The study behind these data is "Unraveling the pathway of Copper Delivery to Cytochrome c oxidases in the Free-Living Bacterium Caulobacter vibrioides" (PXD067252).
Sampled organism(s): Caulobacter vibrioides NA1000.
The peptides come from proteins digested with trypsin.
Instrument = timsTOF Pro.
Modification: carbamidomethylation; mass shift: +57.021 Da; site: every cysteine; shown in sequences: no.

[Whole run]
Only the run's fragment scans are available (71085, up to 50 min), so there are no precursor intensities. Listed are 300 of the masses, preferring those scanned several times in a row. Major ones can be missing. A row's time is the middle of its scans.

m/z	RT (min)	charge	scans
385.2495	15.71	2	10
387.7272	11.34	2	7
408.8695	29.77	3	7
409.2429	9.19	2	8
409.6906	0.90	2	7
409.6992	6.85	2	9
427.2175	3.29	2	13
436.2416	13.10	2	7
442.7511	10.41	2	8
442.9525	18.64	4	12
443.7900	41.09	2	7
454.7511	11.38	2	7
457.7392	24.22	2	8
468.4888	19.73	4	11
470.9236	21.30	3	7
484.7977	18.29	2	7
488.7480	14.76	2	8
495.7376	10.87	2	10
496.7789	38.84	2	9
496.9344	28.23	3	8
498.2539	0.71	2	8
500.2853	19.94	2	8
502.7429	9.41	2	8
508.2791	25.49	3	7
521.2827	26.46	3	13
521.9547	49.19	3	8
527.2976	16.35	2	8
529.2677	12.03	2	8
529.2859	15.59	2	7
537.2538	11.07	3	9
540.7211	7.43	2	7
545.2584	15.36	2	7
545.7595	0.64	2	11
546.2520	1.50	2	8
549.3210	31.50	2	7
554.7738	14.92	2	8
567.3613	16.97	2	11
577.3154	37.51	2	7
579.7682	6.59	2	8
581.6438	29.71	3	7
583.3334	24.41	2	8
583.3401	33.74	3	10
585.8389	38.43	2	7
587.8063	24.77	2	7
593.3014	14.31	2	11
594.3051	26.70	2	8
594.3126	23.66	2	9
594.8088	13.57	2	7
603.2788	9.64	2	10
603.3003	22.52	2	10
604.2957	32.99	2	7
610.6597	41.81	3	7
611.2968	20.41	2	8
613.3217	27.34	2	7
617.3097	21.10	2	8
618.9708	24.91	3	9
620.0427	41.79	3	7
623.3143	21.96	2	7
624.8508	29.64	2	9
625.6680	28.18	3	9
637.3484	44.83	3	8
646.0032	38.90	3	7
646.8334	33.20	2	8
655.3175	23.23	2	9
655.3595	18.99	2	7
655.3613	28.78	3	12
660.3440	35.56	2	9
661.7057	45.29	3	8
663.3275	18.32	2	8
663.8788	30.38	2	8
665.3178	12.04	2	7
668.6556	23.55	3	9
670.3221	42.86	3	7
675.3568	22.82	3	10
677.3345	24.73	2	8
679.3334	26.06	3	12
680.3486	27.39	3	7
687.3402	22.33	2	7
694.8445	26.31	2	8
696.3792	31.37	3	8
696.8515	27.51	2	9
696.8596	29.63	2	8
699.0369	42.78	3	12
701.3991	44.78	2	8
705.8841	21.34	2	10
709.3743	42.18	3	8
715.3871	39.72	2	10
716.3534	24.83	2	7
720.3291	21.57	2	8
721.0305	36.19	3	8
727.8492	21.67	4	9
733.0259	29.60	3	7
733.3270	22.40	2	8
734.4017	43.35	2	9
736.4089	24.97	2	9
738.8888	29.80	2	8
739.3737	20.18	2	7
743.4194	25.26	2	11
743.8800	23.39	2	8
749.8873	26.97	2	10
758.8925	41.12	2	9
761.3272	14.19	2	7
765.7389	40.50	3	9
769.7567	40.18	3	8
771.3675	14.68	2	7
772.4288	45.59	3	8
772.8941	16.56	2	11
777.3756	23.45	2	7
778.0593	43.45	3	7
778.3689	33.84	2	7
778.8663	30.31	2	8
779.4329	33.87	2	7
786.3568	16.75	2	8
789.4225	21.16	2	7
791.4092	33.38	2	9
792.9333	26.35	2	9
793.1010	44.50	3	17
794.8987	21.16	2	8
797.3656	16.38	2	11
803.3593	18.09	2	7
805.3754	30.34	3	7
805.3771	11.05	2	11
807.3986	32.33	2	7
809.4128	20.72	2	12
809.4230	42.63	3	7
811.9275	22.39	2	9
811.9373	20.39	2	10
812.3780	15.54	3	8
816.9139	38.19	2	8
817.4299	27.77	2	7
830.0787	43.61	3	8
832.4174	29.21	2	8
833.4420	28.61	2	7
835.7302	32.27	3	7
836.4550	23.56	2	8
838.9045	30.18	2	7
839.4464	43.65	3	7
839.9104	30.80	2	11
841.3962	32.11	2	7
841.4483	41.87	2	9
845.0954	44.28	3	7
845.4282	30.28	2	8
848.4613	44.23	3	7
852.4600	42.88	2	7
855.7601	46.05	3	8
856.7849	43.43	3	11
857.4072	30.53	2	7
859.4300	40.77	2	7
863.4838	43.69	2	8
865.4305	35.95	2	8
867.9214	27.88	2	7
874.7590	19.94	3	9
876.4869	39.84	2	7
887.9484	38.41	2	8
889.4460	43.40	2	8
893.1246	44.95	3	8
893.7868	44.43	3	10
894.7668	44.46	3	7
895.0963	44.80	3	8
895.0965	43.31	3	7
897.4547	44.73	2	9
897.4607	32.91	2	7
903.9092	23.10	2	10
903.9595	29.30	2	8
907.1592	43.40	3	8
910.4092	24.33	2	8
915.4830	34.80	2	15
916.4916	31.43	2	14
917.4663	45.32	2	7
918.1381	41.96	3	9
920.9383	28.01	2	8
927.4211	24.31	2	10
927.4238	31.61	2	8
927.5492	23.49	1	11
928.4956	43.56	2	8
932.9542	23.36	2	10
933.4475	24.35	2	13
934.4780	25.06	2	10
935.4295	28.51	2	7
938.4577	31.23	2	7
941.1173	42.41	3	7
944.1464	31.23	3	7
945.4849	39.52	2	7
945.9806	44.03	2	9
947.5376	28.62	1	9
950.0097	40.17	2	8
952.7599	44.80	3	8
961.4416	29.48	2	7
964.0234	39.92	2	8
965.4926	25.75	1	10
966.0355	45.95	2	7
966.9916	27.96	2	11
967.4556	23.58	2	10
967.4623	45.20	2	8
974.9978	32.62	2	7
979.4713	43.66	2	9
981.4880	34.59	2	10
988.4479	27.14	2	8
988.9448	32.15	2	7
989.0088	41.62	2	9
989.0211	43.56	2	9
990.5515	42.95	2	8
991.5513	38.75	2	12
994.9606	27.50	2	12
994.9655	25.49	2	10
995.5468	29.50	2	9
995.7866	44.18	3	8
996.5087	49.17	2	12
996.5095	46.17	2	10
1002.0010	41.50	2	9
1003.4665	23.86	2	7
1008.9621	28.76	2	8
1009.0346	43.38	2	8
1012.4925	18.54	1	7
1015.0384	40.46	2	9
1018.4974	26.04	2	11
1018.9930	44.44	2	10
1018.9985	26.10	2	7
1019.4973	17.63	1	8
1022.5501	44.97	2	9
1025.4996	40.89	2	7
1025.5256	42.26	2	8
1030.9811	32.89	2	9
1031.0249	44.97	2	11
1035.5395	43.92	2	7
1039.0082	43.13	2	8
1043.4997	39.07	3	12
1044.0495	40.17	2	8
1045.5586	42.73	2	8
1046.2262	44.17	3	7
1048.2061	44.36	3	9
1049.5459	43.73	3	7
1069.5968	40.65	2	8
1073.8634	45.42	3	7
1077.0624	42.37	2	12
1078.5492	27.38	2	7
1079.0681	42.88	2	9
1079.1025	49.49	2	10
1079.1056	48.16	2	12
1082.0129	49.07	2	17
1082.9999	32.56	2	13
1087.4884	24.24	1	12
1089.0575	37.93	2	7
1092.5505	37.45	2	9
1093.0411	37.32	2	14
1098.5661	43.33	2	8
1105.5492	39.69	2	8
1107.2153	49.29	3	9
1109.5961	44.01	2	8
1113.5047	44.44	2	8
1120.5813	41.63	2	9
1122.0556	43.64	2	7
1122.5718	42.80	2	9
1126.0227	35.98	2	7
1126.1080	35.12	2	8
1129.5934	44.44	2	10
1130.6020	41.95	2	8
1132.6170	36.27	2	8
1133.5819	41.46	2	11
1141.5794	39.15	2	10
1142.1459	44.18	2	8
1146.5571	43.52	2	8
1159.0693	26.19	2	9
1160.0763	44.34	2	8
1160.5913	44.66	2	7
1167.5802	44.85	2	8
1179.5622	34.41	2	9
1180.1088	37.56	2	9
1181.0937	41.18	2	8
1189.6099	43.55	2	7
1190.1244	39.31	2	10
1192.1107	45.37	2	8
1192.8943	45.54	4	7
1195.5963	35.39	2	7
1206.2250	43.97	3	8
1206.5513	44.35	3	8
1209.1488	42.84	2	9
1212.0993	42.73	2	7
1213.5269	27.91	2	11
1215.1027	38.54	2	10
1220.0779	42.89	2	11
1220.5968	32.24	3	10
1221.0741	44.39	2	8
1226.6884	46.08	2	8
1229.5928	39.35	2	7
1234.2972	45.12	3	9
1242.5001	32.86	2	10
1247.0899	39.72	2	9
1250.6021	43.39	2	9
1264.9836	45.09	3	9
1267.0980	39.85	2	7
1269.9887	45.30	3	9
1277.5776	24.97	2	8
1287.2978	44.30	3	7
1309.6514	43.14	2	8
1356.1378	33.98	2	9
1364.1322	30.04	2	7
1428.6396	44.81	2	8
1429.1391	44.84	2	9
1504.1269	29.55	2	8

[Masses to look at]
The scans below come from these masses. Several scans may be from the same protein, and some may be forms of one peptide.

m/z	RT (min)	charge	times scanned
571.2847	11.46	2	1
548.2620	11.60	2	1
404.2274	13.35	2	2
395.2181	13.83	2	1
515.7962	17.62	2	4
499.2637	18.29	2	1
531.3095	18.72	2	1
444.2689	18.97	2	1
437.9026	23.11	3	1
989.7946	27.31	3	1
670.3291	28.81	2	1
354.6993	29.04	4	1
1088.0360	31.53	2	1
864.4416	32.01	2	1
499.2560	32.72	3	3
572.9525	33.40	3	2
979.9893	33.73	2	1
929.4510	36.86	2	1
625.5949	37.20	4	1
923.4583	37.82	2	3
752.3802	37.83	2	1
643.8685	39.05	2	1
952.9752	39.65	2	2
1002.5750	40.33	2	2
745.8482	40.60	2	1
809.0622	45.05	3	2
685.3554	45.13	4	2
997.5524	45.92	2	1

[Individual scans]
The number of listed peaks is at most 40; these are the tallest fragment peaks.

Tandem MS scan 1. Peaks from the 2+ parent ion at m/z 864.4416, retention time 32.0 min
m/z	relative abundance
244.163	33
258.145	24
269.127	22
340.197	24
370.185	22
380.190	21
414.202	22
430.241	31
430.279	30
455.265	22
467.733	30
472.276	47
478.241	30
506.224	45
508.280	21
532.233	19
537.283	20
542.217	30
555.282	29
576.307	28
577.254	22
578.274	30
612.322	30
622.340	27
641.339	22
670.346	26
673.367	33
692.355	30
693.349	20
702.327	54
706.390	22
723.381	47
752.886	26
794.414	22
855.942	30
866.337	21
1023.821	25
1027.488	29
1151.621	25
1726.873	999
Interpreted peaks: 244.163 y2 +PK; 430.241 y3 +W; 1151.621 y10; 576.307 y10^2+; 506.224 b4; 577.254 b5 +A; 794.414 y7-18
Top hit: YNDLAPNKPAVDWPK
Match probability: 0.90
Source protein: Acyl esterase protein (CCNA_00989, A0A0H3C6W3)

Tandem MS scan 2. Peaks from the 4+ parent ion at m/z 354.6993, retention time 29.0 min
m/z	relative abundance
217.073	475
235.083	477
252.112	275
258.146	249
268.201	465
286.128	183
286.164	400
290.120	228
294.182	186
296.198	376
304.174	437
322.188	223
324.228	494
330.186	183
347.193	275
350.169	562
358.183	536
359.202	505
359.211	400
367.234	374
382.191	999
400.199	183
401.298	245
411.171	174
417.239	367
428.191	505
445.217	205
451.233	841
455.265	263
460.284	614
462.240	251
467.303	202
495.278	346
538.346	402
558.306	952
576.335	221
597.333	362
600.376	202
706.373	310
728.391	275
Interpreted peaks: 347.193 y3 +AEK; 460.284 y4 +I; 597.333 y5 +H; 728.391 y6 +M; 462.240 b4; 258.146 y2-18; 445.217 b4-17; 558.306 b5-17; 322.188 int(HIA); 324.228 int(PLL); 382.191 int(LMH); 451.233 int(HIAE); 495.278 int(LLMH)
Top hit: LNHPLLMHIAEK
Match probability: 0.90
Source protein: Carboxymethylenebutenolidase (CCNA_03874, A0A0H3CEA0)

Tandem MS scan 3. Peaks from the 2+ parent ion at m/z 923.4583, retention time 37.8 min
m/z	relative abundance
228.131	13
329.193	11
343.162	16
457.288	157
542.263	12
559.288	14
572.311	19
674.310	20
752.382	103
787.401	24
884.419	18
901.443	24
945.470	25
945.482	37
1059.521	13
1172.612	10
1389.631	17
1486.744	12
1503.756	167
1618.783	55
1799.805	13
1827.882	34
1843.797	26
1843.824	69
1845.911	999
Interpreted peaks: 457.288 y4; 572.311 y5 +D; 945.482 y8 +PEF; 1059.521 y9 +N; 1172.612 y10 +L; 1503.756 y13 +PSF; 752.382 y13^2+; 1618.783 y14 +D; 228.131 b2 +NI; 343.162 b3 +D; 674.310 b6 +PSF; 787.401 b7 +L; 901.443 b8 +N; 1389.631 b12; 1486.744 y13-17; 884.419 b8-17; 1845.911 prec; 559.288 int(PSFLN)
Top hit: NIDPSFLNPEFDPGRK
Match probability: 0.90
Source protein: Putrescine-binding periplasmic protein (CCNA_03239, A0A0H3CBV6)

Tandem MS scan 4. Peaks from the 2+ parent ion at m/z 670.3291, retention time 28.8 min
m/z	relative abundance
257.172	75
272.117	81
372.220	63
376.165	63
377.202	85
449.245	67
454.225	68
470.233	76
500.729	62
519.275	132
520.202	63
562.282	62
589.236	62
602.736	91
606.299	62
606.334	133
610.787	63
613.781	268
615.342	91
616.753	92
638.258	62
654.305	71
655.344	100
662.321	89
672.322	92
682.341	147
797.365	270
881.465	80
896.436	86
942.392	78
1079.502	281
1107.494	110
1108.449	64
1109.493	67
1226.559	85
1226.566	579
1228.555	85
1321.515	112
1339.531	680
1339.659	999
Interpreted peaks: 377.202 y3 +TEK; 519.275 y5 +AA; 682.341 y6 +Y; 797.365 y7 +D; 896.436 y8 +V; 1079.502 y11 +S(-h2o)GG; 1226.566 y12 +F; 613.781 y12^2+
Top hit: IFS(-h2o)GGVDYAATEK
Match probability: 0.85
Also possible: something unlisted - 0.15
Source protein: TonB-dependent receptor (CCNA_01859, A0A0H3C8C8)

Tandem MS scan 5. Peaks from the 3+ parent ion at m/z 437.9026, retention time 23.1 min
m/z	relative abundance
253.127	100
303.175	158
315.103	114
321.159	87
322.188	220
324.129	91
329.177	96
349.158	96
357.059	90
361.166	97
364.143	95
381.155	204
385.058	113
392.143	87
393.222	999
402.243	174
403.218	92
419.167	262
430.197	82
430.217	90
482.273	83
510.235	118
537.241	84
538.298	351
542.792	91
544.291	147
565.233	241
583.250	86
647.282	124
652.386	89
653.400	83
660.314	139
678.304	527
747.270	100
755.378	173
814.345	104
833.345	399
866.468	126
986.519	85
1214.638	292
Interpreted peaks: 303.175 y3 +GAR; 402.243 y4 +V; 652.386 y6 +LH; 866.468 y8 +VD; 482.273 y9^2+ +P; 349.158 b3 +HPN; 660.314 b6 +PVD; 755.378 b7-18; 321.159 a3
Top hit: HPNPVDLHVGAR
Match probability: 0.90
Source protein: HTH transcriptional regulator (hipB, A0A0H3C2L6)

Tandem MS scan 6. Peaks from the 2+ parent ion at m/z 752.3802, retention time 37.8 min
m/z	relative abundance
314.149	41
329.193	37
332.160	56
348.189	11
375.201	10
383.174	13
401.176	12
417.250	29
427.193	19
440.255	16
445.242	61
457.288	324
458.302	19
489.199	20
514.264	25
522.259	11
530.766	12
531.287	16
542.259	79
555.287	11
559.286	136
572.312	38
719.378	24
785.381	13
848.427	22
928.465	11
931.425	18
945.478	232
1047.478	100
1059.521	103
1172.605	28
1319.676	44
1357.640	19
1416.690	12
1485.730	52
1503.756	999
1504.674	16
Relative to scan 3, the neutral mass is about 342.16 Da lighter. Recurring here: that scan's y4, y5, y8, y9 and y10. Shifted by that mass: that scan's b6 to 332.160 (b3 here), b7 to 445.242 (b4 here), b8 to 559.286 (b5 here), b12 to 1047.478 (b9 here).
Interpreted peaks: 457.288 y4; 572.312 y5 +D; 719.378 y6 +F; 848.427 y7 +E; 945.478 y8 +P; 1059.521 y9 +N; 1172.605 y10 +L; 1319.676 y11 +F; 332.160 b3 +PSF; 445.242 b4 +L; 559.286 b5 +N; 785.381 b7 +PE; 1047.478 b9 +FD; 1357.640 b12 +PGR; 555.287 y5-17; 314.149 b3-18; 542.259 b5-17; 417.250 a4; 1503.756 prec; 348.189 int(SFL); 375.201 int(FLN); 489.199 int(PEFD)
Top hit: PSFLNPEFDPGRK
Match probability: 0.99
Source protein: Putrescine-binding periplasmic protein (CCNA_03239, A0A0H3CBV6)

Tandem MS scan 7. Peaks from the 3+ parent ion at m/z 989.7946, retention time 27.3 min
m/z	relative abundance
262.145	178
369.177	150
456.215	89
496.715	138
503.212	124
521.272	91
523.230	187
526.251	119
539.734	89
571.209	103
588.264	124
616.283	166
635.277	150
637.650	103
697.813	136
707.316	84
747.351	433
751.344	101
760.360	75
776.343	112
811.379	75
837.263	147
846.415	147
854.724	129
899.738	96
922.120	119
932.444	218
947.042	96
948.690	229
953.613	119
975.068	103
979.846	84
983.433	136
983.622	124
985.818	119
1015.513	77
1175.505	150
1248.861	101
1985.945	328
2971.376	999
Interpreted peaks: 539.734 y9^2+; 1175.505 y10 +P; 588.264 y10^2+; 503.212 b5; 760.360 b7 +KE; 616.283 b12^2+; 697.813 b13^2+ +Y; 747.351 b14^2+ +V; 846.415 b16^2+ +VV
Top hit: SVNSDKEASANQYVVVTPSNHCGFNSR
Match probability: 0.90
Source protein: Acyl esterase protein (CCNA_00989, A0A0H3C6W3)

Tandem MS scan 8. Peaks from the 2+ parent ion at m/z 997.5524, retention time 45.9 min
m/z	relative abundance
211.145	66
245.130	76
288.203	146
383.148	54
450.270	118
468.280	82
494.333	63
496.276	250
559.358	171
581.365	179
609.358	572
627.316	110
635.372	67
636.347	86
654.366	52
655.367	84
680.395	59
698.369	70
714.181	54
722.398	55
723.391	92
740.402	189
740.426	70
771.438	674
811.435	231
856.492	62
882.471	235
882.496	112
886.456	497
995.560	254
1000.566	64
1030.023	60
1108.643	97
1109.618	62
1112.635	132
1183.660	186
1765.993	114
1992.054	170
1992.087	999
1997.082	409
Interpreted peaks: 288.203 y2 +LR; 559.358 y5 +GTL; 771.438 y7 +PD; 886.456 y8 +D; 1112.635 y10 +LI; 1183.660 y11 +A; 1765.993 y17; 496.276 b5; 609.358 b6 +I; 740.402 b7 +M; 811.435 b8 +A; 882.471 b9 +A; 995.560 b10 +L; 1108.643 b11 +I; 722.398 b7-18; 468.280 a5; 581.365 a6; 211.145 int(PI); 245.130 int(IM)
Top hit: DLGPIIMAALIDPDGTLLR
Match probability: 0.99
Source protein: Bleomycin resistance protein (CCNA_02873, A0A0H3CA71)

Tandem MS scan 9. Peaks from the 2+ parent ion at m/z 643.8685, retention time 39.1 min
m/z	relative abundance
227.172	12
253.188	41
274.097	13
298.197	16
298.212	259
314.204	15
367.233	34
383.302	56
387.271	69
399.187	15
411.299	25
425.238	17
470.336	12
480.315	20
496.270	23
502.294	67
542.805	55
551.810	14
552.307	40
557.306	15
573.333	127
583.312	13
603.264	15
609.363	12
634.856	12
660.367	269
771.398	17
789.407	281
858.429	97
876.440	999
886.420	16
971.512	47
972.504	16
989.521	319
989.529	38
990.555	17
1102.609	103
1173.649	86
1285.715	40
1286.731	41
Interpreted peaks: 387.271 y3 +LVR; 502.294 y4 +D; 573.333 y5 +A; 660.367 y6 +S; 789.407 y7 +E; 876.440 y8 +S; 989.529 y9 +L; 1102.609 y10 +L; 551.810 y10^2+; 1173.649 y11 +A; 298.212 b3 +IAL; 411.299 b4 +L; 771.398 y7-18; 858.429 y8-18; 971.512 y9-18; 972.504 y9-17; 542.805 y10-18^2+; 480.315 b5-18; 609.363 b6-18; 383.302 a4; 634.856 prec-18^2+; 1286.731 prec
Top hit: IALLSESADLVR
Match probability: 0.99
Source protein: Putrescine-binding periplasmic protein (CCNA_03239, A0A0H3CBV6)

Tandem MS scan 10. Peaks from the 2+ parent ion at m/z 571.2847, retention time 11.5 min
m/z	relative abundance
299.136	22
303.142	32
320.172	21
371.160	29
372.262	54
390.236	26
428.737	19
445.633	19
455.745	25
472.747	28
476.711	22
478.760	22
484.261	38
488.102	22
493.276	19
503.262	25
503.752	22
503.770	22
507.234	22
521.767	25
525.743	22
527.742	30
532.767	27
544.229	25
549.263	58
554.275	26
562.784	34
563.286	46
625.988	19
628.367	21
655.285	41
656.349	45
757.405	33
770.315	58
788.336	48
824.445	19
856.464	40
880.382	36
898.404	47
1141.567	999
Interpreted peaks: 372.262 y3 +KPK; 320.172 b2 +YR; 655.285 b5 +DGY; 770.315 b6 +D; 898.404 b7 +K; 303.142 b2-17; 1141.567 prec
Top hit: YRDGYDKPK
Match probability: 0.90
Source protein: Acyl esterase protein (CCNA_00989, A0A0H3C6W3)

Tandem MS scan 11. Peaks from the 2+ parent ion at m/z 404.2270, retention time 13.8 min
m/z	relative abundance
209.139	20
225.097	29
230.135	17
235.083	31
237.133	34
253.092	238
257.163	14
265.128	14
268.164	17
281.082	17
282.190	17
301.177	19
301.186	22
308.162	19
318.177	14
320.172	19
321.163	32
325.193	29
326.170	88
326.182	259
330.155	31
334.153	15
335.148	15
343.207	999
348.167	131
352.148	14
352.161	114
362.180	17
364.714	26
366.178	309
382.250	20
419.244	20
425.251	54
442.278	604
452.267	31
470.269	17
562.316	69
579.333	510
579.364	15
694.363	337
Interpreted peaks: 343.207 y3 +PAR; 442.278 y4 +V; 579.333 y5 +H; 694.363 y6 +D; 366.178 b3 +IDH; 326.182 y3-17; 425.251 y4-17; 562.316 y5-17; 348.167 b3-18; 308.162 b6-18^2+; 209.139 int(HV-28); 225.097 int(DH-28); 237.133 int(HV); 253.092 int(DH); 268.164 int(VPA); 352.161 int(DHV)
Top hit: IDHVPAR
Match probability: 0.99
Source protein: TonB-dependent receptor (CCNA_01859, A0A0H3C8C8)

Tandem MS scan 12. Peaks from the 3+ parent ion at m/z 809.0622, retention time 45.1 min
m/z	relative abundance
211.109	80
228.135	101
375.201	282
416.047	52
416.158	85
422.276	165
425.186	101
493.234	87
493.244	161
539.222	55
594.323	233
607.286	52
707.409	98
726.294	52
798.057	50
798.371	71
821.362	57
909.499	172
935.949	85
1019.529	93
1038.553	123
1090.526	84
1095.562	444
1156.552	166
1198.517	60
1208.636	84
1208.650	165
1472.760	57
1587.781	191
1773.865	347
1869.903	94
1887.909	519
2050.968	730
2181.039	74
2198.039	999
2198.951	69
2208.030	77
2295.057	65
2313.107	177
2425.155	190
Interpreted peaks: 422.276 y3 +FKK; 594.323 y5 +GD; 707.409 y6 +L; 909.499 y8 +TT; 1038.553 y9 +E; 1095.562 y10 +G; 1208.650 y11 +I; 1472.760 y13 +TY; 1587.781 y14 +D; 1773.865 y15 +W; 1887.909 y16 +N; 2050.968 y17 +Y; 2198.039 y18 +F; 1156.552 y19^2+ +N; 228.135 b2 +LN; 375.201 b3 +F; 1869.903 y16-18; 935.949 y16-17^2+; 2181.039 y18-17; 1090.526 y18-18^2+; 2295.057 y19-17; 211.109 b2-17; 821.362 b6-17; 2425.155 prec; 416.158 int(NWD); 539.222 int(NFYN)
Top hit: LNFYNWDTYIGETTLGDFKK
Match probability: 0.99
Source protein: Putrescine-binding periplasmic protein (CCNA_03239, A0A0H3CBV6)

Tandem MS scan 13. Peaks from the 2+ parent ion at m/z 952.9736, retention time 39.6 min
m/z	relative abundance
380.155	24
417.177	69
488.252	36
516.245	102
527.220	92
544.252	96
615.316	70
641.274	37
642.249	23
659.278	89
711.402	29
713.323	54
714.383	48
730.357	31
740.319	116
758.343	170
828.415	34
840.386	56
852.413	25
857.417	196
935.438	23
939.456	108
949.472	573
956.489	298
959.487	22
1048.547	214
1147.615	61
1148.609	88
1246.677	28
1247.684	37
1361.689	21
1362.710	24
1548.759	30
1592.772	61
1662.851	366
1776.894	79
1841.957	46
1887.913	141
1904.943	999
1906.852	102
Interpreted peaks: 852.413 y7; 949.472 y8 +P; 1048.547 y9 +V; 1147.615 y10 +V; 1246.677 y11 +V; 1361.689 y12 +D; 1662.851 y15 +PGF; 1776.894 y16 +N; 544.252 b6; 659.278 b7 +D; 758.343 b8 +V; 857.417 b9 +V; 956.489 b10 +V; 1548.759 y14-17; 380.155 b5-17; 527.220 b6-17; 641.274 b7-18; 642.249 b7-17; 840.386 b9-17; 939.456 b10-17; 730.357 a8; 1904.943 prec; 417.177 int(PGFD); 516.245 int(PGFDV); 615.316 int(PGFDVV); 1247.684 y11 isotope
Top hit: AGNPGFDVVVPSNEFVTR
Match probability: 0.90
Source protein: Putrescine-binding periplasmic protein (CCNA_03239, A0A0H3CBV6)

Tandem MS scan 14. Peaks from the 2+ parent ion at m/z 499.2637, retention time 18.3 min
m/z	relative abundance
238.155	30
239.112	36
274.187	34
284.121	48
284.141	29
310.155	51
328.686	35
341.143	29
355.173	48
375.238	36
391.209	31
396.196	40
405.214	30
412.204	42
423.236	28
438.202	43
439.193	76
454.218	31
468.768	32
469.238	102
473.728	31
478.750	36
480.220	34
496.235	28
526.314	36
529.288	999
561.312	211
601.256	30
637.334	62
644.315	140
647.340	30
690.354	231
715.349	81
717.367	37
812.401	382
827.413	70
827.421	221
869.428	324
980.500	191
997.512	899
Interpreted peaks: 529.288 y4; 644.315 y5 +D; 715.349 y6 +A; 812.401 y7 +P; 869.428 y8 +G; 469.238 b5; 637.334 b7 +PA; 412.204 b8^2+ +W; 997.512 prec; 284.121 int(PAD); 341.143 int(GPAD); 355.173 int(PAW)
Top hit: KGPADPAWR
Match probability: 0.99
Source protein: Acyl esterase protein (CCNA_00989, A0A0H3C6W3)
Further peaks fit a co-eluting peptide: TAHEWTVR (2+), giving 274.187 y2; 439.193 b4; 561.312 y4; 690.354 y5; 827.413 y6

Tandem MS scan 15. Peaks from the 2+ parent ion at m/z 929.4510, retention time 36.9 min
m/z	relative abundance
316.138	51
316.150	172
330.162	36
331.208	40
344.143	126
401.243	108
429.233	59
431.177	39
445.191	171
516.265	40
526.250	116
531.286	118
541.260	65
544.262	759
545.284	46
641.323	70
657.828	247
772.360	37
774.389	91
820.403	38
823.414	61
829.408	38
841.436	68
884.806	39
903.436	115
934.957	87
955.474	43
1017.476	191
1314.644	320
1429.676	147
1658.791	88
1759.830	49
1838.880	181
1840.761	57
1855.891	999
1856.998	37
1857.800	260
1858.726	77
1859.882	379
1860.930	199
Interpreted peaks: 331.208 y3 +GVR; 531.286 y5 +EA; 774.389 y7 +GW; 903.436 y8 +E; 1017.476 y9 +N; 1314.644 y12 +PSI; 657.828 y12^2+; 1429.676 y13 +D; 829.408 y15^2+ +DL; 316.150 b3 +VTD; 429.233 b4 +L; 544.262 b5 +D; 641.323 b6 +P; 841.436 b8 +SI; 955.474 b9 +N; 820.403 y15-18^2+; 526.250 b5-18; 823.414 b8-18; 401.243 a4; 516.265 a5; 344.143 int(DLD); 445.191 int(TDLD); 541.260 int(PSINE)
Top hit: VTDLDPSINEGWEAGVR
Match probability: 0.99
Source protein: TonB-dependent receptor (CCNA_01859, A0A0H3C8C8)

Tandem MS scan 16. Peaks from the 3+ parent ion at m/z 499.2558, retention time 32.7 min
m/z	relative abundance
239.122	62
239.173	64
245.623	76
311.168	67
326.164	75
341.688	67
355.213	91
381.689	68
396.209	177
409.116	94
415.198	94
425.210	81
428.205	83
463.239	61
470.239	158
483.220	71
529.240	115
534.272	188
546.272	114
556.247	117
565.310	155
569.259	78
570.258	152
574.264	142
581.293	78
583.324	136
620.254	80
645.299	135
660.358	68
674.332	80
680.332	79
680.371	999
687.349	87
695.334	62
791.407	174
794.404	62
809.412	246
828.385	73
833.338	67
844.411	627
Interpreted peaks: 355.213 y3 +HAK; 470.239 y4 +D; 583.324 y5 +L; 680.371 y6 +P; 809.412 y7 +E; 574.264 b6; 687.349 b7 +L; 565.310 y5-18; 791.407 y7-18; 396.209 y7-18^2+; 556.247 b6-18; 546.272 a6
Top hit: MSQGGLLEPLDHAK
Match probability: 0.90
Source protein: Putrescine-binding periplasmic protein (CCNA_03239, A0A0H3CBV6)

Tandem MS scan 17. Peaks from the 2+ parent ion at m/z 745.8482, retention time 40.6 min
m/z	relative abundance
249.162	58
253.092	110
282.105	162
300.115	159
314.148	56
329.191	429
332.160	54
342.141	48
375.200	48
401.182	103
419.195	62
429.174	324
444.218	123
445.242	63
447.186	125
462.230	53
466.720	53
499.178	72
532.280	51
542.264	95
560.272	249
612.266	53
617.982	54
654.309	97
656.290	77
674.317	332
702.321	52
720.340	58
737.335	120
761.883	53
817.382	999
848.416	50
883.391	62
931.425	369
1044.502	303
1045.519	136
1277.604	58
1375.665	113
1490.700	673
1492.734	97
Interpreted peaks: 329.191 y3 +PGR; 444.218 y4 +D; 720.340 y6 +EF; 817.382 y7 +P; 931.425 y8 +N; 1044.502 y9 +L; 1375.665 y12 +PSF; 300.115 b3 +DPS; 447.186 b4 +F; 560.272 b5 +L; 674.317 b6 +N; 702.321 y6-18; 282.105 b3-18; 429.174 b4-18; 542.264 b5-18; 883.391 b8-17; 419.195 a4; 737.335 prec-17^2+; 314.148 int(PSF-18); 332.160 int(PSF); 375.200 int(FLN); 445.242 int(PSFL); 462.230 int(SFLN)
Top hit: DPSFLNPEFDPGR
Match probability: 0.99
Source protein: Putrescine-binding periplasmic protein (CCNA_03239, A0A0H3CBV6)

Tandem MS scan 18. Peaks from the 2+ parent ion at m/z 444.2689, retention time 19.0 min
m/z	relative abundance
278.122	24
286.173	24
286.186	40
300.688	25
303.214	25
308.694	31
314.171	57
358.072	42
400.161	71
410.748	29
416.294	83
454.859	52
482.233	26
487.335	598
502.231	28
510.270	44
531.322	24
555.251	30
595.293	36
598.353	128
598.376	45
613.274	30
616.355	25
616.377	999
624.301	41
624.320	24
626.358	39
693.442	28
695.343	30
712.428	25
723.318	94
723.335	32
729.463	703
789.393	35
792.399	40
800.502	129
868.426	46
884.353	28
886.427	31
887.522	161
Interpreted peaks: 303.214 y2 +KR; 416.294 y3 +I; 487.335 y4 +A; 616.377 y5 +E; 308.694 y5^2+; 729.463 y6 +L; 800.502 y7 +A; 286.186 y2-17; 712.428 y6-17; 314.171 int(ALE)
Top hit: SALEAIKR
Match probability: 0.99
Source protein: Acyl esterase protein (CCNA_00989, A0A0H3C6W3)

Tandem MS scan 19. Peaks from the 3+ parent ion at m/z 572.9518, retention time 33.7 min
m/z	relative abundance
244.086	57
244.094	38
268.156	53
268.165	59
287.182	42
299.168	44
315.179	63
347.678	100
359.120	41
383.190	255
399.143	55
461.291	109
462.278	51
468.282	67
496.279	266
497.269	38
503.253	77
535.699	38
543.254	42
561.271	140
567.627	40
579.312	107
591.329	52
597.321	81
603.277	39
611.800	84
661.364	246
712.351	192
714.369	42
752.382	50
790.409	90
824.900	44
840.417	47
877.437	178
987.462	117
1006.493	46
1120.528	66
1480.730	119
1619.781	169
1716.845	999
Interpreted peaks: 461.291 y3 +WKK; 661.364 y5 +AE; 790.409 y6 +E; 877.437 y7 +S; 503.253 y8^2+ +Q; 1120.528 y9 +D; 1619.781 y14; 268.165 b3 +PGI; 383.190 b4 +D; 496.279 b5 +I; 597.321 b6 +T; 712.351 b7 +D; 840.417 b8 +Q; 579.312 b6-18; 468.282 a5; 1716.845 prec; 244.094 int(DQ); 315.179 int(WK)
Top hit: PGIDITDQSEAEWKK
Match probability: 0.99
Source protein: Carboxymethylenebutenolidase (CCNA_03874, A0A0H3CEA0)

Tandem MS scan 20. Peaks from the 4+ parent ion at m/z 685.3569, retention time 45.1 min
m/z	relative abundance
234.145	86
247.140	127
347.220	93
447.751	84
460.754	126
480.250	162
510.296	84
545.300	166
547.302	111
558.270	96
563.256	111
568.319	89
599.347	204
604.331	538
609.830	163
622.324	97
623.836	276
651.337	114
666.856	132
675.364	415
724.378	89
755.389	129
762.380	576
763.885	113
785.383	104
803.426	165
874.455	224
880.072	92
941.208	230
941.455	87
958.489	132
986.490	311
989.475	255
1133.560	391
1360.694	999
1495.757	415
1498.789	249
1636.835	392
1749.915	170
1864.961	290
Interpreted peaks: 234.145 y2 +SK; 547.302 y5 +AEI; 604.331 y6 +G; 675.364 y7 +A; 803.426 y8 +Q; 874.455 y9 +A; 989.475 y10 +D; 986.490 b10; 1133.560 b11 +F; 623.836 b12^2+ +I; 1360.694 b13 +N; 762.380 b14^2+ +Y; 1636.835 b15 +L; 1749.915 b16 +L; 1864.961 b17 +D; 622.324 b17^3+; 558.270 b11-18^2+
Top hit: GAPRPNNAHAFINYLLDAQAGAEISK
Match probability: 0.99
Source protein: Putrescine-binding periplasmic protein (CCNA_03239, A0A0H3CBV6)

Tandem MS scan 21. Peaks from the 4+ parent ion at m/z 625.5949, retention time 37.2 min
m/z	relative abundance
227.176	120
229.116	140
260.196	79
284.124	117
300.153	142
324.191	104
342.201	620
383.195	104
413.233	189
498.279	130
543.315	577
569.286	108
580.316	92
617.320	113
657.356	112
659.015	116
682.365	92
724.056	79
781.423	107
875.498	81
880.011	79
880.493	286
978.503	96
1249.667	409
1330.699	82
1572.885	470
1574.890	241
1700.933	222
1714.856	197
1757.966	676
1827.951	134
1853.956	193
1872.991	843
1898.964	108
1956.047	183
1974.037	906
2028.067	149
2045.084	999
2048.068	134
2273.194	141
Interpreted peaks: 260.196 y2 +LK; 543.315 y5 +PDA; 781.423 y7 +TH; 498.279 y9^2+ +TL; 1572.885 y15; 1700.933 y16 +Q; 1757.966 y17 +G; 1872.991 y18 +D; 1974.037 y19 +T; 2045.084 y20 +A; 682.365 y20^3+; 2273.194 y22 +DL; 227.176 b2 +LL; 342.201 b3 +D; 1956.047 y19-18; 2028.067 y20-17; 324.191 b3-18; 229.116 int(LD); 284.124 int(PDA); 300.153 int(DLA)
Top hit: LLDLATDGQGGPRPLTLTHPDALK
Match probability: 0.99
Source protein: ADP-heptose LPS heptosyltransferase (CCNA_01930, A0A0H3C9G5)

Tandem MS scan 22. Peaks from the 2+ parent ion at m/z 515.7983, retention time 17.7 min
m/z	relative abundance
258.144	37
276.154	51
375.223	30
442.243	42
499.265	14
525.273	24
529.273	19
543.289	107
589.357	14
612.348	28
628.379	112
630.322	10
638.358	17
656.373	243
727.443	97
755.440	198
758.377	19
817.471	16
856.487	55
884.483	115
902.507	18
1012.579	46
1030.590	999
Interpreted peaks: 276.154 y2 +EK; 375.223 y3 +V; 589.357 y5 +TI; 817.471 y7 +VE; 442.243 b4; 543.289 b5 +T; 656.373 b6 +I; 755.440 b7 +V; 884.483 b8 +E; 258.144 y2-18; 525.273 b5-18; 638.358 b6-18; 628.379 a6; 727.443 a7; 856.487 a8; 1030.590 prec
Top hit: GRVETIVEK
Match probability: 0.99
Source protein: Ribosomal RNA small subunit methyltransferase E (CCNA_03528, A0A0H3CF65)

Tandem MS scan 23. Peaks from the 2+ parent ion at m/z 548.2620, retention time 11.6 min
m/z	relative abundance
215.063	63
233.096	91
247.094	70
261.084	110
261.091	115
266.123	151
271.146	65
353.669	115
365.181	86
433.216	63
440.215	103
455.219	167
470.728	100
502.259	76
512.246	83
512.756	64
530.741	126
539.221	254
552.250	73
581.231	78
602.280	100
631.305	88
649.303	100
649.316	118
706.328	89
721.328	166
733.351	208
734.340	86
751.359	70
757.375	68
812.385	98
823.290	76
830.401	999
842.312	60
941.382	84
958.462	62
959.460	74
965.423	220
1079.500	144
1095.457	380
Interpreted peaks: 733.351 y6; 830.401 y7 +P; 958.462 y8 +Q; 266.123 b2 +HQ; 812.385 y7-18; 470.728 y8-18^2+; 959.460 y8 isotope
Top hit: HQPSVDQER
Match probability: 0.90
Source protein: RNA polymerase sigma factor, SigJ family (CCNA_03375, A0A0H3CBF5)

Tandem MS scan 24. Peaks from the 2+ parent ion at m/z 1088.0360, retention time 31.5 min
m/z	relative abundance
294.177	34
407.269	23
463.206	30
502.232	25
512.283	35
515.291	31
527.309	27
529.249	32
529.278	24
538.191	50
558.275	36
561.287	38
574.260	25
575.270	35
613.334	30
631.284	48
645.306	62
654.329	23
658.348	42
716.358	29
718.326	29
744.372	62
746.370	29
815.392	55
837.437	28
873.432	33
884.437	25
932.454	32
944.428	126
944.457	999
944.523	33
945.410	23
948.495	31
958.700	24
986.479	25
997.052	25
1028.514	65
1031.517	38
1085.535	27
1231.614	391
Interpreted peaks: -
Top hit: unidentified

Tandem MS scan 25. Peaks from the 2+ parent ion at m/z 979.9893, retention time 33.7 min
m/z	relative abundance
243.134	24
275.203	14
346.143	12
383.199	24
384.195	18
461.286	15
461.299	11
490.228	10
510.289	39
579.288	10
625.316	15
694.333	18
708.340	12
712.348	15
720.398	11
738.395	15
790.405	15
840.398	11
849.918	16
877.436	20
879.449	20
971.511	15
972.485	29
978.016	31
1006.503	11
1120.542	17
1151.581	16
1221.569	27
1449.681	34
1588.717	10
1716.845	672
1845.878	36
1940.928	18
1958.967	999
Against scan 19, the neutral mass is about 242.13 Da heavier. Recurring here: scan 19's y3, y6 and y7. Shifted by that mass: scan 19's b3 to 510.289 (b5 here), b4 to 625.316 (b6 here), b5 to 738.395 (b7 here).
Interpreted peaks: 275.203 y2 +KK; 461.286 y3 +W; 790.405 y6 +EAE; 877.436 y7 +S; 1221.569 y10 +TDQ; 1449.681 y12 +DI; 1716.845 y15 +PGI; 1845.878 y16 +E; 243.134 b2 +IE; 510.289 b5 +PGI; 625.316 b6 +D; 738.395 b7 +I; 849.918 y15-18^2+; 1958.967 prec
Top hit: IEPGIDITDQSEAEWKK
Match probability: 0.99
Source protein: Carboxymethylenebutenolidase (CCNA_03874, A0A0H3CEA0)

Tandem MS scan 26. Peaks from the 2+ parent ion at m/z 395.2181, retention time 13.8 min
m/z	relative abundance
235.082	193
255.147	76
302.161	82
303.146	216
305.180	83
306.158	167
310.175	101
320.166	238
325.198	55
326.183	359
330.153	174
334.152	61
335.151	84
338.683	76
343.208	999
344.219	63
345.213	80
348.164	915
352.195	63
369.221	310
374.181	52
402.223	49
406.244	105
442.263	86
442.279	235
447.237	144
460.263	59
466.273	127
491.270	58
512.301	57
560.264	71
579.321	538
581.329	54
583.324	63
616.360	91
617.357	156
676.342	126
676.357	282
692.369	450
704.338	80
Against scan 11, the neutral mass is about 18.02 Da lighter. Recurring here: scan 11's y3 and y4. Moved by the same mass: that scan's b3 to 348.164, y6 to 676.357.
Interpreted peaks: 343.208 y3 +PAR; 442.279 y4 +V; 676.357 y6 +D(-h2o)H; 338.683 y6^2+; 348.164 b3 +ID(-h2o)H; 447.237 b4 +V; 325.198 y3-18; 326.183 y3-17; 330.153 b3-18; 320.166 a3; 235.082 int(D(-h2o)H); 334.152 int(D(-h2o)HV)
Top hit: ID(-h2o)HVPAR
Match probability: 0.60
Also possible: something unlisted - 0.40
Source protein: TonB-dependent receptor (CCNA_01859, A0A0H3C8C8), if the peptide is right

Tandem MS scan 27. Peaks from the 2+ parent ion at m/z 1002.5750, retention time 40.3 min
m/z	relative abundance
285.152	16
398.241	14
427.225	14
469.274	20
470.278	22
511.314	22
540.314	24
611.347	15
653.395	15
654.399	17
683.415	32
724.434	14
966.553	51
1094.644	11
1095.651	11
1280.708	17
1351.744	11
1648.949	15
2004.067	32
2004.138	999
Interpreted peaks: 683.415 y6; 966.553 y8 +PW; 1094.644 y9 +K; 1280.708 y11 +AD; 1351.744 y12 +A; 1648.949 y15 +LAL; 285.152 b4; 469.274 b6 +AL; 540.314 b7 +A; 653.395 b8 +L; 724.434 b9 +A; 2004.138 prec; 1095.651 y9 isotope
Top hit: AAAAALALAADKPWPQVALR
Match probability: 0.90
Source protein: HTH tetR-type domain-containing protein (CCNA_00529, A0A0H3C4W5)

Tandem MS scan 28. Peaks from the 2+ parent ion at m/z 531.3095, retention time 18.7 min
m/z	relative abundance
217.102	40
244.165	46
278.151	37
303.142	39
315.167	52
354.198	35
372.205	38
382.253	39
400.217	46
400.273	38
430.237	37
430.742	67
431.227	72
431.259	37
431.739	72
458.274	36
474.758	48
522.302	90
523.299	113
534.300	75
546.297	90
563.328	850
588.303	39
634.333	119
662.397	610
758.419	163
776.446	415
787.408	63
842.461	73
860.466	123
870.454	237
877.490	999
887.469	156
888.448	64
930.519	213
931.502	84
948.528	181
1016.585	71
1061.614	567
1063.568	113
Interpreted peaks: 244.165 y2 +PK; 400.273 y3 +R; 563.328 y4 +Y; 662.397 y5 +V; 776.446 y6 +N; 877.490 y7 +T; 948.528 y8 +A; 474.758 y8^2+; 400.217 b4; 382.253 y3-18; 546.297 y4-17; 860.466 y7-17; 430.237 y7-18^2+; 430.742 y7-17^2+; 930.519 y8-18; 931.502 y8-17; 522.302 prec-18^2+; 1061.614 prec; 315.167 int(TNV)
Top hit: LATNVYRPK
Match probability: 0.99
Source protein: Acyl esterase protein (CCNA_00989, A0A0H3C6W3)

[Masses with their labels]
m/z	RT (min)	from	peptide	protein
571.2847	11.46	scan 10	YRDGYDKPK	Acyl esterase protein (A0A0H3C6W3)
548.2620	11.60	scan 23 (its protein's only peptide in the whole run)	HQPSVDQER	RNA polymerase sigma factor, SigJ family (A0A0H3CBF5) (rests on one peptide)
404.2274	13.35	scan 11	IDHVPAR	TonB-dependent receptor (A0A0H3C8C8)
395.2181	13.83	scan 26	ID(-h2o)HVPAR (uncertain)	TonB-dependent receptor (A0A0H3C8C8), if the peptide is right
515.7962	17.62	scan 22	GRVETIVEK	Ribosomal RNA small subunit methyltransferase E (A0A0H3CF65)
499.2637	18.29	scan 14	KGPADPAWR	Acyl esterase protein (A0A0H3C6W3)
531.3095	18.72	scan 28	LATNVYRPK	Acyl esterase protein (A0A0H3C6W3)
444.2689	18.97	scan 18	SALEAIKR	Acyl esterase protein (A0A0H3C6W3)
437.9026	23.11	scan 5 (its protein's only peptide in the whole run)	HPNPVDLHVGAR	hipB (rests on one peptide)
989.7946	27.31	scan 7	SVNSDKEASANQYVVVTPSNHCGFNSR	Acyl esterase protein (A0A0H3C6W3)
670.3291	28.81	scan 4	IFS(-h2o)GGVDYAATEK	TonB-dependent receptor (A0A0H3C8C8)
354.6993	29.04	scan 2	LNHPLLMHIAEK	Carboxymethylenebutenolidase (A0A0H3CEA0)
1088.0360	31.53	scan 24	unknown	-
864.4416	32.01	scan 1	YNDLAPNKPAVDWPK	Acyl esterase protein (A0A0H3C6W3)
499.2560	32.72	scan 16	MSQGGLLEPLDHAK	Putrescine-binding periplasmic protein (A0A0H3CBV6)
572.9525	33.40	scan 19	PGIDITDQSEAEWKK	Carboxymethylenebutenolidase (A0A0H3CEA0)
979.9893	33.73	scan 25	IEPGIDITDQSEAEWKK	Carboxymethylenebutenolidase (A0A0H3CEA0)
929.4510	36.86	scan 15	VTDLDPSINEGWEAGVR	TonB-dependent receptor (A0A0H3C8C8)
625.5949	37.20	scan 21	LLDLATDGQGGPRPLTLTHPDALK	ADP-heptose LPS heptosyltransferase (A0A0H3C9G5)
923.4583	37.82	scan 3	NIDPSFLNPEFDPGRK	Putrescine-binding periplasmic protein (A0A0H3CBV6)
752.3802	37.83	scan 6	PSFLNPEFDPGRK	Putrescine-binding periplasmic protein (A0A0H3CBV6)
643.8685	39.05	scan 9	IALLSESADLVR	Putrescine-binding periplasmic protein (A0A0H3CBV6)
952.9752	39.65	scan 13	AGNPGFDVVVPSNEFVTR	Putrescine-binding periplasmic protein (A0A0H3CBV6)
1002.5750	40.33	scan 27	AAAAALALAADKPWPQVALR	HTH tetR-type domain-containing protein (A0A0H3C4W5)
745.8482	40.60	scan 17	DPSFLNPEFDPGR	Putrescine-binding periplasmic protein (A0A0H3CBV6)
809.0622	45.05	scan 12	LNFYNWDTYIGETTLGDFKK	Putrescine-binding periplasmic protein (A0A0H3CBV6)
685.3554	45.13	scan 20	GAPRPNNAHAFINYLLDAQAGAEISK	Putrescine-binding periplasmic protein (A0A0H3CBV6)
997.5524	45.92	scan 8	DLGPIIMAALIDPDGTLLR	Bleomycin resistance protein (A0A0H3CA71)

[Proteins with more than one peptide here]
- Scans 1, 7, 10, 14, 18 and 28: 6 peptides of Acyl esterase protein (CCNA_00989, A0A0H3C6W3). These scans cover residues 57-65, 92-99, 232-246, 274-282, 320-346 and 545-553 of its 633 residues.
- Scans 2, 19 and 25: 3 peptides of Carboxymethylenebutenolidase (CCNA_03874, A0A0H3CEA0). These scans cover residues 65-81 and 157-168 of its 231 residues.
- Scans 3, 6, 9, 12, 13, 16, 17 and 20: 8 peptides of Putrescine-binding periplasmic protein (CCNA_03239, A0A0H3CBV6). These scans cover residues 50-69, 92-123, 129-144, 183-194 and 284-309 of its 368 residues.
- Scans 4, 11 and 15: 3 peptides of TonB-dependent receptor (CCNA_01859, A0A0H3C8C8). These scans cover residues 474-490 and 574-593 of its 677 residues. Scan 26 may belong here too.